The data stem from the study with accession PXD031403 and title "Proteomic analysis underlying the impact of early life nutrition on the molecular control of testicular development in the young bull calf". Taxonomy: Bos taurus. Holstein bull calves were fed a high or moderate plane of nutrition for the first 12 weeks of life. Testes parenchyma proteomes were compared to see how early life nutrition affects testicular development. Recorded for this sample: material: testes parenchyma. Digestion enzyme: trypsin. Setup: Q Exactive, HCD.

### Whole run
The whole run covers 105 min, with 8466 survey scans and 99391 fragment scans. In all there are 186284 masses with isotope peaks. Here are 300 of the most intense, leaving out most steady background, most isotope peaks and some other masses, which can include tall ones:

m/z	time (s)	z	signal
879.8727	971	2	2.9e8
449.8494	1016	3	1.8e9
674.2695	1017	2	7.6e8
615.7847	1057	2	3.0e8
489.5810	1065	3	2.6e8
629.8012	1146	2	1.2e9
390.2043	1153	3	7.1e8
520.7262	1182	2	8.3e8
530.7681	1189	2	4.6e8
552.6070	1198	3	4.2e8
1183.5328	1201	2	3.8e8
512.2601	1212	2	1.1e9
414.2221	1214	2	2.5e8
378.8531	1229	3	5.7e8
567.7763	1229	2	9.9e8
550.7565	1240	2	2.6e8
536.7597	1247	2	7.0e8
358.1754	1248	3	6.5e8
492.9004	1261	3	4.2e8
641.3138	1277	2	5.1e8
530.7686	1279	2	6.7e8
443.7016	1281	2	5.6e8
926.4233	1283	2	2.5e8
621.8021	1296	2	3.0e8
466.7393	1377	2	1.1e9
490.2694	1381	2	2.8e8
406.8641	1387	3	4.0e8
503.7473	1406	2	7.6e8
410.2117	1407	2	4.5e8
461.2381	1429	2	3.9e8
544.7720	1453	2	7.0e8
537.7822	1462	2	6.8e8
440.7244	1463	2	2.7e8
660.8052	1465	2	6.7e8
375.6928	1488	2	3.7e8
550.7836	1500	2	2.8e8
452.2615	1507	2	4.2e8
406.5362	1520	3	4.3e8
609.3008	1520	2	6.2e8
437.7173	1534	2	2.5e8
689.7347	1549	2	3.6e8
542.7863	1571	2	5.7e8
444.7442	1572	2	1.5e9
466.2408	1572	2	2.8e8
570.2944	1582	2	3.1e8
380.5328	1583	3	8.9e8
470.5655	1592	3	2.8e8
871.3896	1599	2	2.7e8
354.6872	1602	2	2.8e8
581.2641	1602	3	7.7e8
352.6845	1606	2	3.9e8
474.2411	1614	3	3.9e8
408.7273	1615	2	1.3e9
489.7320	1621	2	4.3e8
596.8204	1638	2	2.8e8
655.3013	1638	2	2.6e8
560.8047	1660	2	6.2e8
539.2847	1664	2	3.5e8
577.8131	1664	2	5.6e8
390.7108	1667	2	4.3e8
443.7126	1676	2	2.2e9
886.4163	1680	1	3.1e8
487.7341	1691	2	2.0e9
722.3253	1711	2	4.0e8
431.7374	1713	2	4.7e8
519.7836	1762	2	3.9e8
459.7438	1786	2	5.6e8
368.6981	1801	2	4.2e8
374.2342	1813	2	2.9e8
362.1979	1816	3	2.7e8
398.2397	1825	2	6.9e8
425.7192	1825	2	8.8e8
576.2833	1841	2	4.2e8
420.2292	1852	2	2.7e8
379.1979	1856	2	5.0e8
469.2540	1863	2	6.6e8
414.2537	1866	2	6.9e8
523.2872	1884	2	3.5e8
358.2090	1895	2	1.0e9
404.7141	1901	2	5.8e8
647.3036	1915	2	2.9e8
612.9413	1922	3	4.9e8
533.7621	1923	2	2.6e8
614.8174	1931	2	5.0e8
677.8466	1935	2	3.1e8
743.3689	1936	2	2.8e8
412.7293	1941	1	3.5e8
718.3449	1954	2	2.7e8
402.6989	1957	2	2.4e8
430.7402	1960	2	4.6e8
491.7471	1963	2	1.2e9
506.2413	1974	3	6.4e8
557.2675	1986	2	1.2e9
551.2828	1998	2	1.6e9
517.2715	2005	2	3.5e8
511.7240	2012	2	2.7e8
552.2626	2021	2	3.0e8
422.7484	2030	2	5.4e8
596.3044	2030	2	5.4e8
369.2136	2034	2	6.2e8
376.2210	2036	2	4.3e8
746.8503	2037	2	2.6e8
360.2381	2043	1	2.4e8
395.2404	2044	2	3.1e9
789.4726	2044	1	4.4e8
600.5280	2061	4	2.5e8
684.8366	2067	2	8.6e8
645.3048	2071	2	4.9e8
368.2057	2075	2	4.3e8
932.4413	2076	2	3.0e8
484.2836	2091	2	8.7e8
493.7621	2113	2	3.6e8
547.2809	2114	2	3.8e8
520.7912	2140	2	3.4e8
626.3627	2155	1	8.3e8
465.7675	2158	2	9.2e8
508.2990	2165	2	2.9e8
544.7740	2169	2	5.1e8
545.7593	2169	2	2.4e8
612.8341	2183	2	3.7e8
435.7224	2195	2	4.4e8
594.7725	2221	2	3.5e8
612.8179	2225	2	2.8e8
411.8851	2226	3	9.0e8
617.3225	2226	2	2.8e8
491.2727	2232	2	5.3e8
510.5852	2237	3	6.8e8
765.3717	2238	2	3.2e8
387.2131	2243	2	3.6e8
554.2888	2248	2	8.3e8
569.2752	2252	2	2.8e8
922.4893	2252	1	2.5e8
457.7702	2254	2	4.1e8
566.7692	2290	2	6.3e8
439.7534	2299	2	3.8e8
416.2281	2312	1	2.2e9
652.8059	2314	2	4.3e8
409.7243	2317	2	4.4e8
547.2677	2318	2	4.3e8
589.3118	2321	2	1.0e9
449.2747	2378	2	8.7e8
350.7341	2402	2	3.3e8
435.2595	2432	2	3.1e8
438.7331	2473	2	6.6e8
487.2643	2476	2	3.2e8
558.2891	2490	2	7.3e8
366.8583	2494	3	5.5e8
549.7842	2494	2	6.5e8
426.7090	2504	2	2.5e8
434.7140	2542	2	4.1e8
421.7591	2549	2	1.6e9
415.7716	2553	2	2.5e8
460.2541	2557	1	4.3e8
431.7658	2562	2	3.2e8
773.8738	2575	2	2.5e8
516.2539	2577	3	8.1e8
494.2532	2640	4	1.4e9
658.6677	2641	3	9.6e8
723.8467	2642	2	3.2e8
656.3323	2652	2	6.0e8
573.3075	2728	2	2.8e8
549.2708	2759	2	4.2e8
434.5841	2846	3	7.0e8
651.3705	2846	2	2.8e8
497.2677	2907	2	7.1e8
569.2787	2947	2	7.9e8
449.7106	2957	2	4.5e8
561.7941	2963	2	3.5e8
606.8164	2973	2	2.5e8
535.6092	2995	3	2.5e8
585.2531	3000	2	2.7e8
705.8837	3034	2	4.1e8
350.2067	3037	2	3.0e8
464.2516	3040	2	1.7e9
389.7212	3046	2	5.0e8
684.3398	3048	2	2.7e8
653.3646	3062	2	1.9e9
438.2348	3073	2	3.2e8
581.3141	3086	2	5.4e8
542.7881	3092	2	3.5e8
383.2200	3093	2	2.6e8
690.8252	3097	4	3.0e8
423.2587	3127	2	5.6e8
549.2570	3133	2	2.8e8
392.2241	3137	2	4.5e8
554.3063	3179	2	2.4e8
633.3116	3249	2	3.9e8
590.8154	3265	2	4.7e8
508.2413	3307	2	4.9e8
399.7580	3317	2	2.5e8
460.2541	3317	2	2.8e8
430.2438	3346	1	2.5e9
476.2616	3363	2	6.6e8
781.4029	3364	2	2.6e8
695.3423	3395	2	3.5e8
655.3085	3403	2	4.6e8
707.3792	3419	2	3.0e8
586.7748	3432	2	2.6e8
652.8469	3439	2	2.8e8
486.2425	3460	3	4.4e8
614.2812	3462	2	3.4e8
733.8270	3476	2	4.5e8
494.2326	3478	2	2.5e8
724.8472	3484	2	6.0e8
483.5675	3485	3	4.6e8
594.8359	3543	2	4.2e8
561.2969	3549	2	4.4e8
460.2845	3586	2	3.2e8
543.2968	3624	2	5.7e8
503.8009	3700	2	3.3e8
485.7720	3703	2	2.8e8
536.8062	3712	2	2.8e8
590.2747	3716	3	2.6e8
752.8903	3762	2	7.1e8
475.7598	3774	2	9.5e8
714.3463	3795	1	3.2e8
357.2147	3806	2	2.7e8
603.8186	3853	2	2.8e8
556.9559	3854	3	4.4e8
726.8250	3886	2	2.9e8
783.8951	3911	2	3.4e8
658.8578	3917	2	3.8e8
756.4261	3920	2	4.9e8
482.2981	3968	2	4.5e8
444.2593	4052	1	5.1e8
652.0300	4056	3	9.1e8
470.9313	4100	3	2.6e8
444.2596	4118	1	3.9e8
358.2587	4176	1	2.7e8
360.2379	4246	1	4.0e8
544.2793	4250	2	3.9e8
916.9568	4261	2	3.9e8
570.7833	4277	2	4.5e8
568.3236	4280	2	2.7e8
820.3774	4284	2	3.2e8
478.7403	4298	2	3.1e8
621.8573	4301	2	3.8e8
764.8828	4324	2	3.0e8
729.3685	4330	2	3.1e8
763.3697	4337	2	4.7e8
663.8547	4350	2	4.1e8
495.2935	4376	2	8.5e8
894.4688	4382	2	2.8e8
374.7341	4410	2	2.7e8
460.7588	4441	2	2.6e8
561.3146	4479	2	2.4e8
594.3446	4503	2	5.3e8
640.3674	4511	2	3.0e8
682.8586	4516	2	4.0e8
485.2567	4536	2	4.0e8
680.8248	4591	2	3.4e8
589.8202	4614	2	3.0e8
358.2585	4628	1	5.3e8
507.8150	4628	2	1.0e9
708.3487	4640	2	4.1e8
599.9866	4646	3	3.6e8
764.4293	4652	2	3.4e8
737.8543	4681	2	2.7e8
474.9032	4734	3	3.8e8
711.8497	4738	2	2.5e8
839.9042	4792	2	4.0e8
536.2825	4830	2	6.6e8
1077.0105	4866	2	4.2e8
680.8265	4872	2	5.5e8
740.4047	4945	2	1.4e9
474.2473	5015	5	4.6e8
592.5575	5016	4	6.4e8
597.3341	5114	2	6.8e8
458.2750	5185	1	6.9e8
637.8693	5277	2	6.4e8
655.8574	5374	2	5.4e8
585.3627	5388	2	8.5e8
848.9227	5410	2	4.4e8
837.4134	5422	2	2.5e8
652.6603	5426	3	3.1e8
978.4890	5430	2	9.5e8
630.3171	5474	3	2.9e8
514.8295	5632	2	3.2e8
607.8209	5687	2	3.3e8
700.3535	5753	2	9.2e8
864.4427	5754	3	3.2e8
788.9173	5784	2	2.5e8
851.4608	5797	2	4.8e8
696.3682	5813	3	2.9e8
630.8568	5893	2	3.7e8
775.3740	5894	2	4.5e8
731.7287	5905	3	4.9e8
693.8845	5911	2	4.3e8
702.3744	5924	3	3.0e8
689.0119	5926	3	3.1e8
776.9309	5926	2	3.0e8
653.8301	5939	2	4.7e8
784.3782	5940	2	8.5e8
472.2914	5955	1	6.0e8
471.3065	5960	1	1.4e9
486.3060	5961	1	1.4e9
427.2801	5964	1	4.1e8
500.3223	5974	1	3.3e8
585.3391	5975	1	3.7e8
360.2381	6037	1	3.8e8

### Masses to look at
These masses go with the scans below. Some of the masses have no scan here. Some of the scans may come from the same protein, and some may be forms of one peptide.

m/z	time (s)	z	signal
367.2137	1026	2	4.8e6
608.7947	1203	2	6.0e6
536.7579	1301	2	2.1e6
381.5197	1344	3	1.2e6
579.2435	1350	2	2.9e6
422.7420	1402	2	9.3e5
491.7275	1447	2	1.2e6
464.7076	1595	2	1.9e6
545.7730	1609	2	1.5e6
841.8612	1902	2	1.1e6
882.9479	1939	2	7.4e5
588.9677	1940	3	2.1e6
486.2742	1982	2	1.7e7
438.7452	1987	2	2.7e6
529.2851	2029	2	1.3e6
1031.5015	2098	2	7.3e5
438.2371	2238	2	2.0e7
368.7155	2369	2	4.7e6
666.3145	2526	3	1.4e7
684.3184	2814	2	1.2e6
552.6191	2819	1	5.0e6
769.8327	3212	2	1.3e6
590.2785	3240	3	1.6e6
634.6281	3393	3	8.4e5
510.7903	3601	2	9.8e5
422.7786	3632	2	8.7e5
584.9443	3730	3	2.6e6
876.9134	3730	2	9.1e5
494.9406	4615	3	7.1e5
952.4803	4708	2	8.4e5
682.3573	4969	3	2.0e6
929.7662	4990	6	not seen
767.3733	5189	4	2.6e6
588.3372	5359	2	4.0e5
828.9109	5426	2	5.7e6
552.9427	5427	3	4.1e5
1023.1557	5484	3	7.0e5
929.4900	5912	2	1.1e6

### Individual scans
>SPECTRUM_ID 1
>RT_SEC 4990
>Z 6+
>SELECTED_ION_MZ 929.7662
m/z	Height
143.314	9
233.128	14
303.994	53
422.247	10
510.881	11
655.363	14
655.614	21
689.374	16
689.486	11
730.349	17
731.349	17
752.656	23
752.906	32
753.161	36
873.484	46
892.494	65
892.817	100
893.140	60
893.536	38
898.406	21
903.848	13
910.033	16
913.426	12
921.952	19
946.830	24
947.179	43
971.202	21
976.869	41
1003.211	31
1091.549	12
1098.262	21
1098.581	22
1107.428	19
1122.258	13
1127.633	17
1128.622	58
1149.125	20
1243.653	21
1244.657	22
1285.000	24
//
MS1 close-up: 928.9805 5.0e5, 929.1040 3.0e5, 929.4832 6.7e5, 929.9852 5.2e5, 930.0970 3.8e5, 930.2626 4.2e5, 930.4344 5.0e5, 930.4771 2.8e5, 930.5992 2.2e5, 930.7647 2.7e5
Peak labels: none made
Call: none found

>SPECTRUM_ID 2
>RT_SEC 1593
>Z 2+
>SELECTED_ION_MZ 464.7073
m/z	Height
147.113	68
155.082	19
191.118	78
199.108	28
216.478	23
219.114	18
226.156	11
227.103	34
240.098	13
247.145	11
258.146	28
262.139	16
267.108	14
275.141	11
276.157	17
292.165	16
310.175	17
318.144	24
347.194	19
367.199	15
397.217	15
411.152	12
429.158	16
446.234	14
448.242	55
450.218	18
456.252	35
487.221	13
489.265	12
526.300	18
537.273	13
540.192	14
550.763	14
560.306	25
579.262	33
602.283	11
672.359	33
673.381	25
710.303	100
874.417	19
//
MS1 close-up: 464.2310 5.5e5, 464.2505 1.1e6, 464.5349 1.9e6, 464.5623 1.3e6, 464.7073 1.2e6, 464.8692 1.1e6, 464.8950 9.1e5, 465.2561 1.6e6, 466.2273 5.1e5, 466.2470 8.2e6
Peak labels: y1 at 147.113 | y4 at 450.218 | y5 at 579.262 | y6 at 710.303 | b2 at 219.114 | a2 at 191.118
Call: AFMEDSTK
Certainty: firm
Source protein: Olfactomedin like 1 (OLFML1, F1N583)

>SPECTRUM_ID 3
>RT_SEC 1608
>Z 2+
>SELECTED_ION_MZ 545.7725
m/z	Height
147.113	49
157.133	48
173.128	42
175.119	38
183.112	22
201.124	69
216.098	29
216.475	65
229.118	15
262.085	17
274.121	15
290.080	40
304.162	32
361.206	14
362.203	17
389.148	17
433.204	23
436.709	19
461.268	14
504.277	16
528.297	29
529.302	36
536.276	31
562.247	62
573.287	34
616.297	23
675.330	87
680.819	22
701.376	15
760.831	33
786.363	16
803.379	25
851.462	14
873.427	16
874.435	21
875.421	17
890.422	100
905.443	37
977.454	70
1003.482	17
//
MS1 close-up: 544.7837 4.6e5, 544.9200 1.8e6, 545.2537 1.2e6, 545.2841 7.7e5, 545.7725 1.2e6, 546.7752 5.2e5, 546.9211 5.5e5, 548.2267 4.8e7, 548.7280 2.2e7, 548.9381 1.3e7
Peak labels: y1 at 175.119 | y2 at 304.162 | y3 at 433.204 | y4 at 562.247 | y5 at 675.330 | y7 at 890.422 | y8 at 977.454 | b2 at 201.124 | b5 at 529.302 | y6-NH3 at 786.363 | y7-H2O(2+) at 436.709 | b2-H2O at 183.112 | a2 at 173.128 | internal-SQ at 216.098
Call: LSSQLEEER
Certainty: firm
Source protein: CTTNBP2 N-terminal like (CTTNBP2NL, F1MUH9)

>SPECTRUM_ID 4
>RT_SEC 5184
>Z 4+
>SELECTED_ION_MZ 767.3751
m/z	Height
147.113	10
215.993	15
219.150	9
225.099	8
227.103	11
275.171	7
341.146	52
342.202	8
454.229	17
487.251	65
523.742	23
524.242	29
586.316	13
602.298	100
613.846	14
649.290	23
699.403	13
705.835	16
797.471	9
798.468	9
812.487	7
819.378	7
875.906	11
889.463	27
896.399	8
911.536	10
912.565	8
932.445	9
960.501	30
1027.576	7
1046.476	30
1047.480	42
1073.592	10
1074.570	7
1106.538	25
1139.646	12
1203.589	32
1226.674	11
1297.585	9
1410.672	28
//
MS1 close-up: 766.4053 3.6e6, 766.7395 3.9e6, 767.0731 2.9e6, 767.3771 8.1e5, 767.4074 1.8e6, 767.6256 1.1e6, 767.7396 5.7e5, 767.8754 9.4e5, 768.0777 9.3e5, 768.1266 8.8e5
Peak labels: y1 at 147.113 | y8 at 896.399 | y10 at 1106.538 | y11 at 1203.589 | y11(2+) at 602.298 | b2 at 225.099 | b11 at 1297.585 | b11(2+) at 649.290 | b12 at 1410.672 | b12(2+) at 705.835 | b15(2+) at 875.906 | b16(2+) at 932.445 | internal-PEN at 341.146 | internal-IPEN at 454.229
Call: SHC(cam)IAEVEK(cam)DAIPENLPPLTADFAEDK
Certainty: speculative
Source protein: Albumin (ALB, P02769), if the peptide is right

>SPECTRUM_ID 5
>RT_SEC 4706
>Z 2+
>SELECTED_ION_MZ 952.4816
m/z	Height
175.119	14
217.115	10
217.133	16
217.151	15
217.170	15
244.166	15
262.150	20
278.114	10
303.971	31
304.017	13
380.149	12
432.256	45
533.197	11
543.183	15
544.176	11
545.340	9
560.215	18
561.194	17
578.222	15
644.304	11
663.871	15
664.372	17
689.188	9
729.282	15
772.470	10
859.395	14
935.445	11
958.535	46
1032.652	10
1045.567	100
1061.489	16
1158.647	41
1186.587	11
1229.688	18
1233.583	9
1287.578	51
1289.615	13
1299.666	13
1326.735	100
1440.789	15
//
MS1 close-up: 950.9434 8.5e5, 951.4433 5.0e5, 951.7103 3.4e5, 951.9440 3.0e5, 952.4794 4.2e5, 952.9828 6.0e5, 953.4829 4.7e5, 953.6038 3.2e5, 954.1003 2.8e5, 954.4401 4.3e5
Peak labels: y1 at 175.119 | y2 at 262.150 | y4 at 432.256 | y5 at 545.340 | y7 at 772.470 | y9 at 958.535 | y10 at 1045.567 | y11 at 1158.647 | y12 at 1229.688 | y13 at 1326.735 | y13(2+) at 663.871 | y14 at 1440.789 | b5 at 578.222 | b8 at 859.395 | b5-H2O at 560.215 | b5-NH3 at 561.194 | b7-NH3 at 729.282 | internal-YN at 278.114 | y13(2+) 13C at 664.372
Call: EGYNNPALSGENLIGLSR
Certainty: firm
Source protein: Ral transcription factor IIIC subunit 5 (GTF3C5, F1MYY8)

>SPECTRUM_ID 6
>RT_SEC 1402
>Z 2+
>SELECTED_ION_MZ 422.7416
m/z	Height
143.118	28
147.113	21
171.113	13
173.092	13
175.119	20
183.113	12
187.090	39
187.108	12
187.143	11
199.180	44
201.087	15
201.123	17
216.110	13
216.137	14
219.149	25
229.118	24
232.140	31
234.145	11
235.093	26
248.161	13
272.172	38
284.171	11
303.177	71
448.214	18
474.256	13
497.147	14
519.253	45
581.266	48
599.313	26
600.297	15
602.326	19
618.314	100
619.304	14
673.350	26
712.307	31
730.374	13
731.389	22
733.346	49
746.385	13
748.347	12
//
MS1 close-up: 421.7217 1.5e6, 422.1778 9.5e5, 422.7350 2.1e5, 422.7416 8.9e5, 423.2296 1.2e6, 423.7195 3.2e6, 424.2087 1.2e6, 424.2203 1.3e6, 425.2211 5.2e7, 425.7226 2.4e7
Peak labels: y1 at 147.113 | y2 at 248.161 | y4 at 474.256 | y6 at 618.314 | y7 at 731.389 | y4-NH3(2+) at 229.118 | y6-H2O at 600.297 | a2 at 199.180
Call: IIGSPETK
Certainty: firm
Source protein: LIM domain 7 (LMO7, A0A3Q1M7E1)

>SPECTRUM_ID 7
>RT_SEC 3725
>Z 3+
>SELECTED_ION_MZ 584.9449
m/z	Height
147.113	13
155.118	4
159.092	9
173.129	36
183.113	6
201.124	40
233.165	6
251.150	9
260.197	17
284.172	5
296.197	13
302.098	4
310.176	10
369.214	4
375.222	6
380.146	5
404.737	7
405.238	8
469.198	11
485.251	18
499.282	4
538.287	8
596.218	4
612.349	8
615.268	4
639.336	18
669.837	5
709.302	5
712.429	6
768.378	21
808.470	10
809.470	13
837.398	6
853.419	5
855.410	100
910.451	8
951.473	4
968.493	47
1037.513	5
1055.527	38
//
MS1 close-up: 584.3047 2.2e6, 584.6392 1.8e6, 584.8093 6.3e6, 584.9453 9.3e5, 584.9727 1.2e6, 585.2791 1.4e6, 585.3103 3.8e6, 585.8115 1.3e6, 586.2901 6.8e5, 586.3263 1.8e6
Peak labels: y1 at 147.113 | y2 at 310.176 | y7 at 853.419 | b2 at 251.150 | b4 at 485.251 | imm(W) at 159.092
Call: HLYAWNDGNQMIYK
Certainty: good
Source protein: Olfactomedin like 1 (OLFML1, F1N583)
Probably mixed in: LSISETYDLK (2+), giving b2 at 201.124 | y2 at 260.197 | y3 at 375.222 | y4 at 538.287 | y5 at 639.336 | y6 at 768.378 | y7 at 855.410 | y8 at 968.493 | y9 at 1055.527

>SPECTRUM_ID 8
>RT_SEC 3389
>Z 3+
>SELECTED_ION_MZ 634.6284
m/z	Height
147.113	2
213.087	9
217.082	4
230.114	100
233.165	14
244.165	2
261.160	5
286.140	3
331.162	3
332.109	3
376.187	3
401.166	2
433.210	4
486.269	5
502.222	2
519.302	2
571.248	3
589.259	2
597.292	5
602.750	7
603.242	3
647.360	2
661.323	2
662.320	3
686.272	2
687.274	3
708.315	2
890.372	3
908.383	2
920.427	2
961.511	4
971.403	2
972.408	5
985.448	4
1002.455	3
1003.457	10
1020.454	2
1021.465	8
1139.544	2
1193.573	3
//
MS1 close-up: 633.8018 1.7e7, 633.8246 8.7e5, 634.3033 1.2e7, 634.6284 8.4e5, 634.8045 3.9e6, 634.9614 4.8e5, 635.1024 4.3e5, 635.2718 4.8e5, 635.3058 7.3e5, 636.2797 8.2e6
Peak labels: y1 at 147.113 | y4 at 486.269 | y10 at 1193.573 | y10(2+) at 597.292 | b2 at 217.082 | b3 at 332.109
Call: TDDTYIPLNHMDPNQK
Certainty: good
Source protein: 2-oxoadipate dehydrogenase complex component E1 (DHTKD1, A0A3Q1M6S6)

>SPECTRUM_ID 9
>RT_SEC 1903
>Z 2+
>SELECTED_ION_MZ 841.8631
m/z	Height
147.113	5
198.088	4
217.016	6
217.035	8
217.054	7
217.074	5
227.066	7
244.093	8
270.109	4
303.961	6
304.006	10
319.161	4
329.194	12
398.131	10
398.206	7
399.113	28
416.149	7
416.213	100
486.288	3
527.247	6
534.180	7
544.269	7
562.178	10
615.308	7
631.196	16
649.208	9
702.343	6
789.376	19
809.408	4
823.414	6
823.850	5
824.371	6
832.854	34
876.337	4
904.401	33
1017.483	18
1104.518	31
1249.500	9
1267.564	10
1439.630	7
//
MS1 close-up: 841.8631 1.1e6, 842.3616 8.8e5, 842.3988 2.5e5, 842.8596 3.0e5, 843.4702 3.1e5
Peak labels: y1 at 147.113 | y3 at 319.161 | y4 at 416.213 | y5 at 544.269 | y6 at 615.308 | y7 at 702.343 | y8 at 789.376 | y9 at 904.401 | y10 at 1017.483 | y11 at 1104.518 | y14 at 1439.630 | b2 at 244.093 | y4-H2O at 398.206 | y5-NH3 at 527.247 | b2-NH3 at 227.066 | b4-H2O at 398.131 | b4-NH3 at 399.113 | b5-NH3 at 562.178 | b6-NH3 at 649.208 | b8-H2O at 876.337 | b12-H2O at 1249.500 | precursor-H2O(2+) at 832.854 | internal-PGD at 270.109
Call: QDGDYSLDSSAQPGDK
Certainty: firm
Source protein: 2-oxoadipate dehydrogenase complex component E1 (DHTKD1, A0A3Q1M6S6)

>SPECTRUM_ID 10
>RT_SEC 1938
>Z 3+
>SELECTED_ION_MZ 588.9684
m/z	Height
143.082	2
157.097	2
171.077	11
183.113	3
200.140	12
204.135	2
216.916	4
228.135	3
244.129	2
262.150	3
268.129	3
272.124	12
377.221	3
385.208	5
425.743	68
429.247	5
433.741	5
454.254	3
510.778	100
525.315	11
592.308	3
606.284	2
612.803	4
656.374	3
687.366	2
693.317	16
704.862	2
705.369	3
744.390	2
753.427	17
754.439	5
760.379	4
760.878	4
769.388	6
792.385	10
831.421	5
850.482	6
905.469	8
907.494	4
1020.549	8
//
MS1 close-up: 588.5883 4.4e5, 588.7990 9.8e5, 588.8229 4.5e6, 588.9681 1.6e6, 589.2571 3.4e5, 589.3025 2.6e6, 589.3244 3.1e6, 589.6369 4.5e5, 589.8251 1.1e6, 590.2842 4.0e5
Peak labels: y6 at 687.366 | y7 at 744.390 | y8 at 831.421 | y11(2+) at 612.803 | y13(2+) at 704.862 | y14(2+) at 769.388 | b2 at 228.135 | y14-H2O(2+) at 760.379 | y14-NH3(2+) at 760.878 | a2 at 200.140 | y13(2+) 13C at 705.369
Call: NLEALHQQSGPSEQVK
Certainty: good
Source protein: CTTNBP2 N-terminal like (CTTNBP2NL, F1MUH9)
Probably mixed in: DGVLVSTQDSR (2+), giving y2 at 262.150 | b3 at 272.124 | b4 at 385.208 | y5 at 606.284 | y6 at 693.317 | y7 at 792.385 | y8 at 905.469

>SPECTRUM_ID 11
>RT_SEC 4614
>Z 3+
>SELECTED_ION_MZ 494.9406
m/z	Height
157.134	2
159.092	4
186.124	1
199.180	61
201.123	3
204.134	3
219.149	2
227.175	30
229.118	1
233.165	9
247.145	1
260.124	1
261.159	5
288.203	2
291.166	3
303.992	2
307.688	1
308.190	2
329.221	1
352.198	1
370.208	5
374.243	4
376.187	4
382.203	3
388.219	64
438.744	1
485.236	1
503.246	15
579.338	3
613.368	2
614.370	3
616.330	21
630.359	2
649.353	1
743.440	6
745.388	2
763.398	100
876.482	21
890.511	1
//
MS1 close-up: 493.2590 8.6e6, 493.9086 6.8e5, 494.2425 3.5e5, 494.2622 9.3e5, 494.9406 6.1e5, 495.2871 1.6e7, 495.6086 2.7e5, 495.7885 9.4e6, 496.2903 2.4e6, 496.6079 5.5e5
Peak labels: y5 at 579.338 | y8-H2O at 876.482 | y8-H2O(2+) at 438.744 | a2 at 157.134
Call: ALGLFSSDIPHAVR
Certainty: tentative
Source protein: WD repeat domain 36 (WDR36, A0A3Q1M2E0), if the peptide is right

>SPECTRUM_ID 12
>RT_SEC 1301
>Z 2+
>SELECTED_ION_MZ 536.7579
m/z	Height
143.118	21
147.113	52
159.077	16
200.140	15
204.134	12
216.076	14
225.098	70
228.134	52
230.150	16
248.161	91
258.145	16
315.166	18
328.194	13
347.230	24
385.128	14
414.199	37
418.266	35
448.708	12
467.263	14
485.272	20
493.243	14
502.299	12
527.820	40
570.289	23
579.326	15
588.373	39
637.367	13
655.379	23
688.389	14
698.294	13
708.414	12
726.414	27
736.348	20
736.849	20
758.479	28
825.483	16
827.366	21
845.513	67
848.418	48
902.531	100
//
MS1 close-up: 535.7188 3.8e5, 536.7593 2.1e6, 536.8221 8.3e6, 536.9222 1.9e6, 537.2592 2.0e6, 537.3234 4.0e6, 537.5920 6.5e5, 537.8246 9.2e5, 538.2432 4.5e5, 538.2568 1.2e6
Peak labels: y1 at 147.113 | y6 at 688.389 | y7 at 848.418 | y8(2+) at 493.243 | b2 at 225.098 | b3 at 385.128 | b6 at 698.294 | y2-H2O at 258.145
Call: SHC(cam)IAEVEK
Certainty: firm
Source protein: Albumin (ALB, P02769)

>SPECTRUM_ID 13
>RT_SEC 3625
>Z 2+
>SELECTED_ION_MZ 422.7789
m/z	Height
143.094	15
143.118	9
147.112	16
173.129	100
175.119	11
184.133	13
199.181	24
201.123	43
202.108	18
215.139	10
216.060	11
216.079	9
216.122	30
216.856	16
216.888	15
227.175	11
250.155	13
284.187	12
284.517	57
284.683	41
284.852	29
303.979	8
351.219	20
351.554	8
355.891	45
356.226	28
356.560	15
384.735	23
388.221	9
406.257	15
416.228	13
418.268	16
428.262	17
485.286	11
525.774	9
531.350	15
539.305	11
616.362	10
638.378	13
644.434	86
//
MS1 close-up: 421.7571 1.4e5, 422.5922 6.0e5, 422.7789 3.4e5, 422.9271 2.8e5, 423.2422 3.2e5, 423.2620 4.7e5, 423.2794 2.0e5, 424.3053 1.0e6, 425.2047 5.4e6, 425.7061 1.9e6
Peak labels: y1 at 147.112 | y4 at 418.268 | y5 at 531.350 | y6 at 644.434 | b2 at 201.123 | a2 at 173.129
Call: TVLLTGLK
Certainty: firm
Source protein: N-myc-interactor (NMI, Q3ZCL3)

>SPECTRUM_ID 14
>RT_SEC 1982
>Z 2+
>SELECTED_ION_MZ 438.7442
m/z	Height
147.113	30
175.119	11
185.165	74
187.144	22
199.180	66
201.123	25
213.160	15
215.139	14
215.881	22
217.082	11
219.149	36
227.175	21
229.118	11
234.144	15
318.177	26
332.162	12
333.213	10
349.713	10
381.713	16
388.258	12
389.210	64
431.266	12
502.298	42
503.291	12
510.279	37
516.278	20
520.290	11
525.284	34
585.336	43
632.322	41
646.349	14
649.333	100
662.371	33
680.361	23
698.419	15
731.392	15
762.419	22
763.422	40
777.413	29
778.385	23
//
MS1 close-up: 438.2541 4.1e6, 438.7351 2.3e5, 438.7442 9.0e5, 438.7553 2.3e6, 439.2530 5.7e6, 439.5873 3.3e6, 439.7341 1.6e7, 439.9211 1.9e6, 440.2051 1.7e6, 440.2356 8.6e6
Peak labels: y1 at 147.113 | y3 at 388.258 | y5 at 680.361 | y6 at 777.413 | y6(2+) at 389.210
Call: VPYELQK
Certainty: good
Source protein: N-myc-interactor (NMI, Q3ZCL3)
Probably mixed in: ILM(ox)AINGK (2+), giving b2 at 227.175 | y3 at 318.177 | y5 at 502.298 | y6 at 649.333 | y7 at 762.419

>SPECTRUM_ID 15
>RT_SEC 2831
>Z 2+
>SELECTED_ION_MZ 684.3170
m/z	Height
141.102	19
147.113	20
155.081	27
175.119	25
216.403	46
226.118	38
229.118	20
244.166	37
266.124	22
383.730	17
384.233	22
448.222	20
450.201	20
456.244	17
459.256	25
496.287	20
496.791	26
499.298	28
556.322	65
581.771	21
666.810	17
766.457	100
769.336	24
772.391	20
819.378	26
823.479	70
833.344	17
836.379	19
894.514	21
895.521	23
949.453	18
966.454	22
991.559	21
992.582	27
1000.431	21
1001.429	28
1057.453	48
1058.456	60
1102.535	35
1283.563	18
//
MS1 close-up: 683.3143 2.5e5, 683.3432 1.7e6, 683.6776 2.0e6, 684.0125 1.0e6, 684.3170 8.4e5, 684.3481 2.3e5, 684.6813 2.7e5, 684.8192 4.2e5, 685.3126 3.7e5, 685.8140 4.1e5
Peak labels: y1 at 147.113 | y4 at 459.256 | y7 at 836.379 | y8 at 949.453 | y10-NH3(2+) at 581.771
Call: STTELDDFPTNK
Certainty: good
Source protein: LIM domain 7 (LMO7, A0A3Q1M7E1)

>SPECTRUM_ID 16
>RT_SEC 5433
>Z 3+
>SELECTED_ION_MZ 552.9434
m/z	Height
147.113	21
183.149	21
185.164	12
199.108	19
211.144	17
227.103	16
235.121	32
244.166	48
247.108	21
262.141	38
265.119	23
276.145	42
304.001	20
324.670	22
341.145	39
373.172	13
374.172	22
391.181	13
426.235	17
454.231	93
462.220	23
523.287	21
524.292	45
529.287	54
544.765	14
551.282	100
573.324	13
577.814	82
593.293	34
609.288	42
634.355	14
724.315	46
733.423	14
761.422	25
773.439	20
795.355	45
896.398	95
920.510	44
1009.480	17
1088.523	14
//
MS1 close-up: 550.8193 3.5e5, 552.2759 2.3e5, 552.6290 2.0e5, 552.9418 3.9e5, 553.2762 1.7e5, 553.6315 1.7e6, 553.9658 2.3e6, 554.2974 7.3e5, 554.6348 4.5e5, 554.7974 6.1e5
Peak labels: y1 at 147.113 | y2 at 262.141 | y3 at 391.181 | y4 at 462.220 | y5 at 609.288 | y6 at 724.315 | y7 at 795.355 | y8 at 896.398 | y9 at 1009.480 | b2 at 227.103 | b3 at 341.145 | b4 at 454.231 | b5 at 551.282 | b7 at 761.422 | y3-H2O at 373.172 | y10-H2O at 1088.523 | y10-H2O(2+) at 544.765 | y11-H2O(2+) at 593.293 | a2 at 199.108 | a4 at 426.235 | a5 at 523.287 | a7 at 733.423 | internal-LP-CO at 183.149 | internal-LP at 211.144
Call: PENLPPLTADFAEDK
Certainty: firm
Source protein: Albumin (ALB, P02769)

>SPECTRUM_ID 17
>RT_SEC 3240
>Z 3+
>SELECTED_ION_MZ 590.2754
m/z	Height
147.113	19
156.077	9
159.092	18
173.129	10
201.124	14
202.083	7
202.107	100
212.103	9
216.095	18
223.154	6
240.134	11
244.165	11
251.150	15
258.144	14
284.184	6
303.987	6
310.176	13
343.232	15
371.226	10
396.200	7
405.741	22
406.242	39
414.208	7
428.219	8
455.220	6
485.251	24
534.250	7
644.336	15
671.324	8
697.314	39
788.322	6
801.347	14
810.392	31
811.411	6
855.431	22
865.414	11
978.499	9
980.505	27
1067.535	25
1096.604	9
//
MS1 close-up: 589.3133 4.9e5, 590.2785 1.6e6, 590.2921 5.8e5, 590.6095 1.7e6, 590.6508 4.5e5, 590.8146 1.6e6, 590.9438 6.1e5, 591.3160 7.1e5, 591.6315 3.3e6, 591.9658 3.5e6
Against scan 7, the neutral mass is about 15.99 Da heavier. Recurring here: that scan's b2, b4, y1 and y2.
Peak labels: y1 at 147.113 | y2 at 310.176 | b2 at 251.150 | b4 at 485.251 | b5 at 671.324 | b3-H2O at 396.200 | a2 at 223.154 | imm(W) at 159.092
Call: HLYAWNDGNQM(ox)IYK
Certainty: good
Source protein: Olfactomedin like 1 (OLFML1, F1N583)
Probably mixed in: ISGLIYEETR (2+), giving b2 at 201.124 | b3 at 258.144 | b4 at 371.226 | y4 at 534.250 | y5 at 697.314 | y8 at 980.505 | y9 at 1067.535

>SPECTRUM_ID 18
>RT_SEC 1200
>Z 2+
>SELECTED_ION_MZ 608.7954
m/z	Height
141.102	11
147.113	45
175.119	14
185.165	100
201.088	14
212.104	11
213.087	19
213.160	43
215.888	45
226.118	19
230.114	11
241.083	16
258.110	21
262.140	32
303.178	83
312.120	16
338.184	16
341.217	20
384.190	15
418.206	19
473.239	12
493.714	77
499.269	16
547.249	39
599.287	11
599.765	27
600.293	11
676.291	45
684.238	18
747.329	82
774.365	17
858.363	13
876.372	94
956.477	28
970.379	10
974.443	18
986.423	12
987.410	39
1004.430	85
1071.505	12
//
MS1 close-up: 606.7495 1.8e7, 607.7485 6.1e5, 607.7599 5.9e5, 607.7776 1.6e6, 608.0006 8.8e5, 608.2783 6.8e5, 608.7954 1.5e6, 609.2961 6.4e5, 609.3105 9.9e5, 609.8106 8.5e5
Peak labels: y1 at 175.119 | y2 at 303.178 | y3 at 418.206 | y4 at 547.249 | y5 at 676.291 | y6 at 747.329 | y7 at 876.372 | y8 at 1004.430 | b2 at 213.160 | b3 at 341.217 | y7-H2O at 858.363 | y8-H2O at 986.423 | y8-NH3 at 987.410 | y8-H2O(2+) at 493.714 | a2 at 185.165 | internal-EA at 201.088 | internal-QE-CO at 230.114 | internal-QE at 258.110
Call: LVQEAEEDQR
Certainty: firm
Source protein: Olfactomedin like 1 (OLFML1, F1N583)

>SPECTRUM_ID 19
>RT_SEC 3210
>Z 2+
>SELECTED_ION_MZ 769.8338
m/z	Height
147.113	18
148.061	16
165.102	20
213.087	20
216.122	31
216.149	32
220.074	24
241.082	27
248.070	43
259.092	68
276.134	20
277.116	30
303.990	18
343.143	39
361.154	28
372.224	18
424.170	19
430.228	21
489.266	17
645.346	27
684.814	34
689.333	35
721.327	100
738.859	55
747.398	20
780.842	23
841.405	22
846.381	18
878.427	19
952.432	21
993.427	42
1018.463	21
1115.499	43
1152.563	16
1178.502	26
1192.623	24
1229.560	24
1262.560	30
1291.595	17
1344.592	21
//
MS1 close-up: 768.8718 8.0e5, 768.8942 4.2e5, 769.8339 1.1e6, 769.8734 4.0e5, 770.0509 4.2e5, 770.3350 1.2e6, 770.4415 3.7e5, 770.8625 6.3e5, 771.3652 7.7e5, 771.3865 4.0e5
Peak labels: y1 at 148.061 | y3 at 424.170 | y8 at 993.427 | y10 at 1178.502 | y11 at 1291.595 | b2 at 248.070 | b3 at 361.154 | b9 at 952.432 | b10 at 1115.499 | b11 at 1262.560 | y2-H2O at 259.092 | b3-H2O at 343.143 | a2 at 220.074
Call: C(cam)SLGQPHTAYFEE
Certainty: firm
Source protein: N-myc-interactor (NMI, Q3ZCL3)

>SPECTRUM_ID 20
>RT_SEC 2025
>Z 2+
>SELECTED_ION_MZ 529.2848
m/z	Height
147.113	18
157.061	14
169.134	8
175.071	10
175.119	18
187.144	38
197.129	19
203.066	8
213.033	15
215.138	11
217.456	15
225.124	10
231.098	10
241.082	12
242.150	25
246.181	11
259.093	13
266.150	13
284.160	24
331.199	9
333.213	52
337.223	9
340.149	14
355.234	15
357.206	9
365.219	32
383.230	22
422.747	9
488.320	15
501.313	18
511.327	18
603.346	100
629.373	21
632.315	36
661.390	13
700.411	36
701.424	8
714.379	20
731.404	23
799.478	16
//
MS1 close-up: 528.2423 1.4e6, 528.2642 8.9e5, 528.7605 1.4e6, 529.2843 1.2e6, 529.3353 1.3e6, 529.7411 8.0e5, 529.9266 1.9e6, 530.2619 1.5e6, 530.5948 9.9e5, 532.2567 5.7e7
Peak labels: y1 at 175.119 | y4 at 501.313 | y5 at 629.373 | y6 at 700.411 | y7 at 799.478 | b2 at 259.093 | b2-H2O at 241.082 | b3-H2O at 340.149 | a2 at 231.098
Call: EEVAQNVIR
Certainty: firm
Source protein: N-myc-interactor (NMI, Q3ZCL3)

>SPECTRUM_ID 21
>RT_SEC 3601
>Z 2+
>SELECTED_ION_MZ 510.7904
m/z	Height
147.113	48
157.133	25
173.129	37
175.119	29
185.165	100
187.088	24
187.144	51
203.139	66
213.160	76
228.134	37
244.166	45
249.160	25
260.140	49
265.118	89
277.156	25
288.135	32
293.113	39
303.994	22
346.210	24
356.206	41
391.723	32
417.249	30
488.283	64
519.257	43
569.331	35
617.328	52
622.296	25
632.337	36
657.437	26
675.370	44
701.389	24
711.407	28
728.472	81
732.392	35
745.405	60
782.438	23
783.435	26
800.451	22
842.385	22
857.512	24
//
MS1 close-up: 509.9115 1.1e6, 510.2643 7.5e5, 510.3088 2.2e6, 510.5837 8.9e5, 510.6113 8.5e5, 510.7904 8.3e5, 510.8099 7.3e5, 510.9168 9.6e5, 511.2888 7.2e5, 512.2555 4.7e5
Peak labels: y1 at 147.113 | y4(2+) at 244.166 | y6 at 657.437 | y7 at 728.472 | y8 at 857.512 | b2 at 293.113 | a2 at 265.118
Call: YEAAVNLLK
Certainty: firm
Source protein: WD repeat domain 36 (WDR36, A0A3Q1M2E0)
Probably mixed in: VGGHAAEYGAEALER (3+), giving y1 at 175.119 | y3 at 417.249 | y4 at 488.283 | y5 at 617.328 | b7 at 622.296 | b9 at 842.385

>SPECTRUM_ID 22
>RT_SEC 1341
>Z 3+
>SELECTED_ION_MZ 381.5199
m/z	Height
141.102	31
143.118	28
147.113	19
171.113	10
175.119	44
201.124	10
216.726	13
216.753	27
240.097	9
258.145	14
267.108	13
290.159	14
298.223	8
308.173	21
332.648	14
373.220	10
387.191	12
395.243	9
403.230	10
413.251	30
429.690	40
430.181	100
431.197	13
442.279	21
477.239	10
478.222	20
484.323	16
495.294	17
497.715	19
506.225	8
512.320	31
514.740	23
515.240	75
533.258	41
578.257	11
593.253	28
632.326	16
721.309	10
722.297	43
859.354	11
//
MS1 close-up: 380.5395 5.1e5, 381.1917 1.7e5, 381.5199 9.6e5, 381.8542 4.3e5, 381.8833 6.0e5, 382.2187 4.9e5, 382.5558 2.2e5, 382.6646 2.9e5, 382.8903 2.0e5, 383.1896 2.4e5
Peak labels: y1 at 175.119 | y4 at 478.222 | y5 at 593.253 | y6 at 722.297 | y7 at 859.354 | y7(2+) at 430.181 | b2 at 171.113 | y9-H2O(2+) at 506.225 | a2 at 143.118 | internal-HE at 267.108 | internal-GIH at 308.173
Call: LGIHEDSTN(deam)R
Certainty: firm
Source protein: Heat shock protein HSP 90-beta (HSP90AB1, Q76LV1)

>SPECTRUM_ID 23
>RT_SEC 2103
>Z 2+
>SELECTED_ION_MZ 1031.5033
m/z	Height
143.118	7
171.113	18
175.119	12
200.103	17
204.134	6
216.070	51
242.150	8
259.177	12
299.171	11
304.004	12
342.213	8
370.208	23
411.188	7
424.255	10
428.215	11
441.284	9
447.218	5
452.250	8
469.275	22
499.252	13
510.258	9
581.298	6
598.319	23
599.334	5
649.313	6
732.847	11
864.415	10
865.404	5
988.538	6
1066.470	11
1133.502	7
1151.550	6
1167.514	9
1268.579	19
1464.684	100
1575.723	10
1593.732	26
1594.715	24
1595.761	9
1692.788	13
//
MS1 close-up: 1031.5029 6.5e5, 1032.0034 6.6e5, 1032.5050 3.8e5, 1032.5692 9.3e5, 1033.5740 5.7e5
Peak labels: y2 at 204.134 | y5 at 447.218 | y7 at 649.313 | y9 at 864.415 | y11 at 1066.470 | y12 at 1167.514 | y13 at 1268.579 | y15 at 1464.684 | y15(2+) at 732.847 | y16 at 1593.732 | y17 at 1692.788 | b2 at 171.113 | b3 at 242.150 | b4 at 370.208 | b5 at 469.275 | b6 at 598.319 | y16-H2O at 1575.723 | b5-NH3 at 452.250 | b6-NH3 at 581.298 | a2 at 143.118 | a4 at 342.213 | a5 at 441.284 | internal-AQ at 200.103 | internal-VAQ at 299.171 | internal-AQVE at 428.215
Call: AVAQVEPVTTSDSQTTDGAGK
Certainty: firm
Source protein: Capping protein inhibiting regulator of actin dynamics (CRACD, F1MW73)

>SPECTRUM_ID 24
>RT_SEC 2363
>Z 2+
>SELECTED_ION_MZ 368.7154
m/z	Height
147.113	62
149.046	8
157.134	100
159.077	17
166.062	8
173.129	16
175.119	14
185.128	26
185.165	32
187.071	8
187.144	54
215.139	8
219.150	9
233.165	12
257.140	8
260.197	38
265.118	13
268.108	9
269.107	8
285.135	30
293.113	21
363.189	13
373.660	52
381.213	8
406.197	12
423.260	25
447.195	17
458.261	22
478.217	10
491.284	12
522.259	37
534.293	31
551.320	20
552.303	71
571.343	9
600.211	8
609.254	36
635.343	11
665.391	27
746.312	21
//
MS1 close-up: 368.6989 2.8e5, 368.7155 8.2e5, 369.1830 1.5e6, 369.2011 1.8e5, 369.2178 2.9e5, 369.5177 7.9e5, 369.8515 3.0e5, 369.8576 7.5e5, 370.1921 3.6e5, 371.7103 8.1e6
Peak labels: y5 at 552.303 | y6 at 665.391 | b2 at 185.128 | b5 at 458.261 | y5-H2O at 534.293 | a2 at 157.134
Call: AITTAFL
Certainty: tentative
Source protein: Translin-associated factor X (TSNAX, Q0VC87), if the peptide is right
Probably mixed in: VIFHMDSEK (3+), giving y1 at 147.113 | y3 at 363.189 | y4 at 478.217 | y5 at 609.254 | y6 at 746.312

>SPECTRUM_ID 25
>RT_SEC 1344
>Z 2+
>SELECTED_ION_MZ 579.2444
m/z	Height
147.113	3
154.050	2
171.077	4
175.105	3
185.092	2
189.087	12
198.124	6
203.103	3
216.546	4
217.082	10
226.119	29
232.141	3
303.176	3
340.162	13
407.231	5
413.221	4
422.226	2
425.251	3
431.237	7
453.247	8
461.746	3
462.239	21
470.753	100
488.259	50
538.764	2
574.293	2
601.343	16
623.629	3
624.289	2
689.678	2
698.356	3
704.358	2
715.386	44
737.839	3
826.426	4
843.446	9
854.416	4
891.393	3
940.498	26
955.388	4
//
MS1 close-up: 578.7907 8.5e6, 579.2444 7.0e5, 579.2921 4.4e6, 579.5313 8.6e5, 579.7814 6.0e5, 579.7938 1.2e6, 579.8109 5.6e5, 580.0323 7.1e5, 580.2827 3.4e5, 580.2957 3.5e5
Peak labels: y1 at 147.113 | y5 at 624.289 | y8 at 955.388 | b2 at 203.103 | b2-H2O at 185.092 | a2 at 175.105
Call: TTDTDGSWM(ox)K
Certainty: good
Source protein: Olfactomedin like 1 (OLFML1, F1N583)
Probably mixed in: SEPQNLGGAAGR (2+), giving b2 at 217.082 | y2 at 232.141 | y3 at 303.176 | y5 at 431.237 | y6 at 488.259 | y7 at 601.343 | y8 at 715.386 | y9 at 843.446 | y10 at 940.498

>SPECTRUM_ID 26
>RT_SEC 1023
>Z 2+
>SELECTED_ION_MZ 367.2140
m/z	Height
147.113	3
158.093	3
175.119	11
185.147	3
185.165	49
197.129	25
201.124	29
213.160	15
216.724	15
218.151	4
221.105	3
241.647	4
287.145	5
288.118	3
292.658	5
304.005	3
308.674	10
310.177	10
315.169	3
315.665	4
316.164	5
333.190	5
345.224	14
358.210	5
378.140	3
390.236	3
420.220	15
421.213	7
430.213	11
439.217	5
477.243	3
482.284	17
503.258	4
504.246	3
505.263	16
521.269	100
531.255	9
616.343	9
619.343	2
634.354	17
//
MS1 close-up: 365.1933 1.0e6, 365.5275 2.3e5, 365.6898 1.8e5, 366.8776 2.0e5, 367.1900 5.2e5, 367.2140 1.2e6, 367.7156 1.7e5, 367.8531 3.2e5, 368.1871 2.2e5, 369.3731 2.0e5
Peak labels: y1 at 175.119 | y3 at 333.190 | y4 at 420.220 | y5 at 521.269 | y6 at 634.354 | b2 at 213.160 | y1-NH3 at 158.093 | y3-NH3 at 316.164 | y5-H2O at 503.258 | y5-NH3 at 504.246 | y6-H2O at 616.343 | y6-H2O(2+) at 308.674 | a2 at 185.165 | precursor-H2O(2+) at 358.210
Call: VLTSSAR
Certainty: firm
Source protein: a variant or close relative of Albumin (ALB, P02769)

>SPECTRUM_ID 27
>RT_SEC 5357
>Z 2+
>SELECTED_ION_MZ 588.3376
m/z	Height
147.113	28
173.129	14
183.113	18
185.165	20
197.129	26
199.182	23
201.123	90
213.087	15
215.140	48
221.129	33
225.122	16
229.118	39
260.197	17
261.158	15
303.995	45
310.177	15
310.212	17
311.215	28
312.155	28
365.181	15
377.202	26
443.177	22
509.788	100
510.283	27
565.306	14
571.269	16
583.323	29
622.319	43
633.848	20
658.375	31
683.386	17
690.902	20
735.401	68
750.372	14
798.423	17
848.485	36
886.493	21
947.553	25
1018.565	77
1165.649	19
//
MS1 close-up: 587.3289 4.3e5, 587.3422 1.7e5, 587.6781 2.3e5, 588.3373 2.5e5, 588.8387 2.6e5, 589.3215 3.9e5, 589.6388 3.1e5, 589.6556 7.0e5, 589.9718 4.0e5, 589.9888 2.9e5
Peak labels: y1 at 147.113 | y6 at 622.319 | y7 at 735.401 | y8 at 848.485 | y9 at 947.553 | b2 at 229.118 | b3-H2O at 310.177 | a2 at 201.123
Call: EVVLLDFAAAK
Certainty: firm
Source protein: receptor protein-tyrosine kinase (EPHA2, A0A3Q1LPW3)

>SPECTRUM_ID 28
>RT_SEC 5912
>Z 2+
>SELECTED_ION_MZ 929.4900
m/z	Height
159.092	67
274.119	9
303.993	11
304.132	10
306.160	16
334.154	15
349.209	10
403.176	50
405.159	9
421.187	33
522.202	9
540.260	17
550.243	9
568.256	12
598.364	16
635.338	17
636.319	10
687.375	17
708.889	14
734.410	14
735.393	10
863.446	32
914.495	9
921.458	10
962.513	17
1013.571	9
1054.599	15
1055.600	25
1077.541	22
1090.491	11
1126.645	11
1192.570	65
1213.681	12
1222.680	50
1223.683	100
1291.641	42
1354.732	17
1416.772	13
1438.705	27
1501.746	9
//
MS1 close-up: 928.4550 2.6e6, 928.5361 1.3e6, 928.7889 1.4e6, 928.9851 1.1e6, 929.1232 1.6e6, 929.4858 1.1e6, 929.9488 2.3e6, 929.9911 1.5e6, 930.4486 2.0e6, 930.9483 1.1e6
Peak labels: y9 at 1054.599 | y11 at 1222.680 | y16-H2O(2+) at 863.446 | y9 13C at 1055.600 | y11 13C at 1223.683
Call: LSGVMM(ox)PAPIQDLEALR as its M+1 isotope
Certainty: speculative
Close rivals: LSGVM(ox)MPAPIQDLEALR as its M+1 isotope - speculative
The fragments leave the site open.
Source protein: Ataxin-10 (ATXN10, Q2TBW0), if the peptide is right

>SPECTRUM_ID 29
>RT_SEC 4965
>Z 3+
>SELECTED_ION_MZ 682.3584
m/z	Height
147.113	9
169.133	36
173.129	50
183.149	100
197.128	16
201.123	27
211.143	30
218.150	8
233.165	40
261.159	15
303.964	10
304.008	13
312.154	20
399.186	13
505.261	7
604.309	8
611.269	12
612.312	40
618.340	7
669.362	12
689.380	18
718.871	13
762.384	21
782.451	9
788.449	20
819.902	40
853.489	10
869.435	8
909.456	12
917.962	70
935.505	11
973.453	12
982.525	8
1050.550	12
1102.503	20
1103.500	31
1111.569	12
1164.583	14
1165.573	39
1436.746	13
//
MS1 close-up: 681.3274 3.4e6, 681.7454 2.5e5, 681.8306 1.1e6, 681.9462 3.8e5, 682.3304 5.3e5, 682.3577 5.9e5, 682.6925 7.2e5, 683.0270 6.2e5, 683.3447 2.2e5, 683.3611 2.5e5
Peak labels: y1 at 147.113 | y2 at 218.150 | y6 at 669.362 | y7 at 782.451 | y8 at 853.489 | y9 at 982.525 | y10 at 1111.569 | y13 at 1436.746 | y13(2+) at 718.871 | y14(2+) at 762.384 | y15(2+) at 819.902 | y16(2+) at 869.435 | y17(2+) at 917.962 | y17(3+) at 612.312 | b2 at 211.143 | y2-NH3 at 201.123 | y17-NH3(2+) at 909.456 | a2 at 183.149 | internal-PV-CO at 169.133 | internal-PV at 197.128 | internal-PVD at 312.154 | internal-PVDS at 399.186 | internal-PVDSPD at 611.269
Call: PIPVDSPDLEEALNHSIAK
Certainty: firm
Source protein: Kininogen-2 (KNG2, P01045)

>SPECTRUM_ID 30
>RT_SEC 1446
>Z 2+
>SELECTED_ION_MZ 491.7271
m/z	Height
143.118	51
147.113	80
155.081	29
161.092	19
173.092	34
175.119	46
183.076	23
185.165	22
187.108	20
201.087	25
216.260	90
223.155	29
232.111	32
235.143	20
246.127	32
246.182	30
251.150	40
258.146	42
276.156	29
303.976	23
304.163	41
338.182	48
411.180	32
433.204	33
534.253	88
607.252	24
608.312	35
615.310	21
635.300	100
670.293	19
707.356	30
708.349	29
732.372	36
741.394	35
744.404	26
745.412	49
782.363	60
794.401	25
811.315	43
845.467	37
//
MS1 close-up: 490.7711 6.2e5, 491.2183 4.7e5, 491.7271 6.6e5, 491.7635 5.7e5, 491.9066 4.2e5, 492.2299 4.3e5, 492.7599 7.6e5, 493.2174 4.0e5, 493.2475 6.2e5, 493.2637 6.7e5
Peak labels: y1 at 175.119 | y2 at 304.163 | y3 at 433.204 | y4 at 534.253 | y5 at 635.300 | y6 at 782.363 | b2 at 201.087 | b2-H2O at 183.076 | a2 at 173.092
Call: EAFTTEER
Certainty: firm
Source protein: 2-oxoadipate dehydrogenase complex component E1 (DHTKD1, A0A3Q1M6S6)

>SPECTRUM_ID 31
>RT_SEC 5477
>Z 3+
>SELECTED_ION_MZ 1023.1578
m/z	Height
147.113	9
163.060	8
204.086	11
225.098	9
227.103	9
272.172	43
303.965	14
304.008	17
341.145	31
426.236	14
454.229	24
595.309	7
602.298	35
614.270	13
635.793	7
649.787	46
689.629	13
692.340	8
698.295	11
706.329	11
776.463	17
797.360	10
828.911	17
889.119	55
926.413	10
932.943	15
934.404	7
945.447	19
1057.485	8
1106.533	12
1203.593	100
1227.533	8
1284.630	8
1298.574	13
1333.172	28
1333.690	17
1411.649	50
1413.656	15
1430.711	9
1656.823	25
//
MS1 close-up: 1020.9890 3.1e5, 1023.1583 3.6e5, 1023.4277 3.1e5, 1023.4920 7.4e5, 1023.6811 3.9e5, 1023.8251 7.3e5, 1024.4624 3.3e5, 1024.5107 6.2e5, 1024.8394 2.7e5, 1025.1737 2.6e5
Peak labels: y1 at 147.113 | y10 at 1106.533 | y11 at 1203.593 | y11(2+) at 602.298 | y13 at 1430.711 | y15 at 1656.823 | y15(2+) at 828.911 | b2 at 225.098 | b6 at 698.295 | b7 at 797.360 | b8 at 926.413 | b10 at 1227.533 | b10(2+) at 614.270 | b11 at 1298.574 | b11(2+) at 649.787 | b12 at 1411.649 | b12(2+) at 706.329 | b16(2+) at 932.943 | y24-H2O(2+) at 1333.172 | y25-NH3(2+) at 1413.656 | internal-PE at 227.103 | internal-PEN at 341.145 | internal-IPEN at 454.229 | internal-PPLTAD at 595.309
Call: SHC(cam)IAEVEK(cm)DAIPENLPPLTADFAEDK
Certainty: tentative
Source protein: Albumin (ALB, P02769), if the peptide is right

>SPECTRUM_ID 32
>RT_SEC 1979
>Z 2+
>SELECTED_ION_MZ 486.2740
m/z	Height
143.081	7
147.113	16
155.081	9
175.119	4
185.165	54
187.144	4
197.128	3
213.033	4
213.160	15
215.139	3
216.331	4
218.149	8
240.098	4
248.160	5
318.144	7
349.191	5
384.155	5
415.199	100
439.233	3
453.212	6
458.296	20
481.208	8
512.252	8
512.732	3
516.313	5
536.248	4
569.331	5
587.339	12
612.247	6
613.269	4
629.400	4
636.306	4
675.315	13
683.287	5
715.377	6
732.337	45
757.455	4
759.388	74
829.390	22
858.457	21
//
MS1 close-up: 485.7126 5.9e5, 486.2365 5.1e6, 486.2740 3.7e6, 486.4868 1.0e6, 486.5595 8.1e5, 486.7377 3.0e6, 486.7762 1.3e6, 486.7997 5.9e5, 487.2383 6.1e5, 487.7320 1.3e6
Peak labels: y1 at 147.113 | y2 at 248.160 | y4 at 458.296 | y5 at 587.339 | y7 at 759.388 | y8 at 858.457 | b2 at 213.160 | y5-H2O at 569.331 | a2 at 185.165 | internal-LT-CO at 187.144 | internal-LT-H2O at 197.128 | internal-LT at 215.139
Call: IVGDEPLTK
Certainty: firm
Source protein: Ataxin-10 (ATXN10, Q2TBW0)

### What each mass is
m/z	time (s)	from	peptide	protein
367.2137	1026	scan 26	VLTSSAR	a variant or close relative of ALB
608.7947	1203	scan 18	LVQEAEEDQR	OLFML1
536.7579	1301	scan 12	SHC(cam)IAEVEK	ALB
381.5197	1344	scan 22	LGIHEDSTN(deam)R	HSP90AB1
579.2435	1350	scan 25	TTDTDGSWM(ox)K	OLFML1
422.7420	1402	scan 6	IIGSPETK	LMO7
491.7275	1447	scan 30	EAFTTEER	DHTKD1
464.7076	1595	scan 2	AFMEDSTK	OLFML1
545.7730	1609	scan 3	LSSQLEEER	CTTNBP2NL
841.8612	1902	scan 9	QDGDYSLDSSAQPGDK	DHTKD1
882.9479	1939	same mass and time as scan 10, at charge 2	NLEALHQQSGPSEQVK	CTTNBP2NL
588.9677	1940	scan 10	NLEALHQQSGPSEQVK	CTTNBP2NL
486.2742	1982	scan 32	IVGDEPLTK	ATXN10
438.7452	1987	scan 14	VPYELQK	NMI
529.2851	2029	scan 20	EEVAQNVIR	NMI
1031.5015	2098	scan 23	AVAQVEPVTTSDSQTTDGAGK	CRACD
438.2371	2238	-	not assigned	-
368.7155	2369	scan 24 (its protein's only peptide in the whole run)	AITTAFL (only a guess)	TSNAX, if the peptide is right (rests on one peptide)
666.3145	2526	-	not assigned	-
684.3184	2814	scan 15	STTELDDFPTNK	LMO7
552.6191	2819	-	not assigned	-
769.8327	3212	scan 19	C(cam)SLGQPHTAYFEE	NMI
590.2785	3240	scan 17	HLYAWNDGNQM(ox)IYK	OLFML1
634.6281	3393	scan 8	TDDTYIPLNHMDPNQK	DHTKD1
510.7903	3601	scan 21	YEAAVNLLK	WDR36
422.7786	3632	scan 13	TVLLTGLK	NMI
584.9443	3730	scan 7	HLYAWNDGNQMIYK	OLFML1
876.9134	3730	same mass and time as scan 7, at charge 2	HLYAWNDGNQMIYK	OLFML1
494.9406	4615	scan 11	ALGLFSSDIPHAVR (uncertain)	WDR36, if the peptide is right
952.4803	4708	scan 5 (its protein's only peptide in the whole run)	EGYNNPALSGENLIGLSR	GTF3C5 (rests on one peptide)
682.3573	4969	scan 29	PIPVDSPDLEEALNHSIAK	KNG2
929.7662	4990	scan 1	not assigned	-
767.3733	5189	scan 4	SHC(cam)IAEVEK(cam)DAIPENLPPLTADFAEDK (only a guess)	ALB, if the peptide is right
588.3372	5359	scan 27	EVVLLDFAAAK	EPHA2
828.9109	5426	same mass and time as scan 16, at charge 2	PENLPPLTADFAEDK	ALB
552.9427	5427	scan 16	PENLPPLTADFAEDK	ALB
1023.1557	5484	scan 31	SHC(cam)IAEVEK(cm)DAIPENLPPLTADFAEDK (only a guess)	ALB, if the peptide is right
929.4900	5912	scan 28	LSGVMM(ox)PAPIQDLEALR as its M+1 isotope (only a guess)	ATXN10, if the peptide is right

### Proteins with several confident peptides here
- Scans 2, 7, 17, 18 and 25: 4 peptides of Olfactomedin like 1 (OLFML1, F1N583). These scans cover residues 123-132, 157-166, 194-201 and 379-392 of its 402 residues.
- Scans 3 and 10: 2 peptides of CTTNBP2 N-terminal like (CTTNBP2NL, F1MUH9). These scans cover residues 164-172 and 276-291 of its 639 residues.
- Scans 6 and 15: 2 peptides of LIM domain 7 (LMO7, A0A3Q1M7E1). These scans cover residues 1242-1249 and 1527-1538 of its 1781 residues.
- Scans 8, 9 and 30: 3 peptides of 2-oxoadipate dehydrogenase complex component E1 (DHTKD1, A0A3Q1M6S6). These scans cover residues 157-164, 310-325 and 614-629 of its 921 residues.
- Scans 12, 16 and 26: 3 peptides of Albumin (ALB, P02769) or of its close relatives. Scans 4 and 31 may belong here too.
- Scans 13, 14, 19 and 20: 4 peptides of N-myc-interactor (NMI, Q3ZCL3). These scans cover residues 97-103, 113-121, 257-264 and 297-309 of its 309 residues.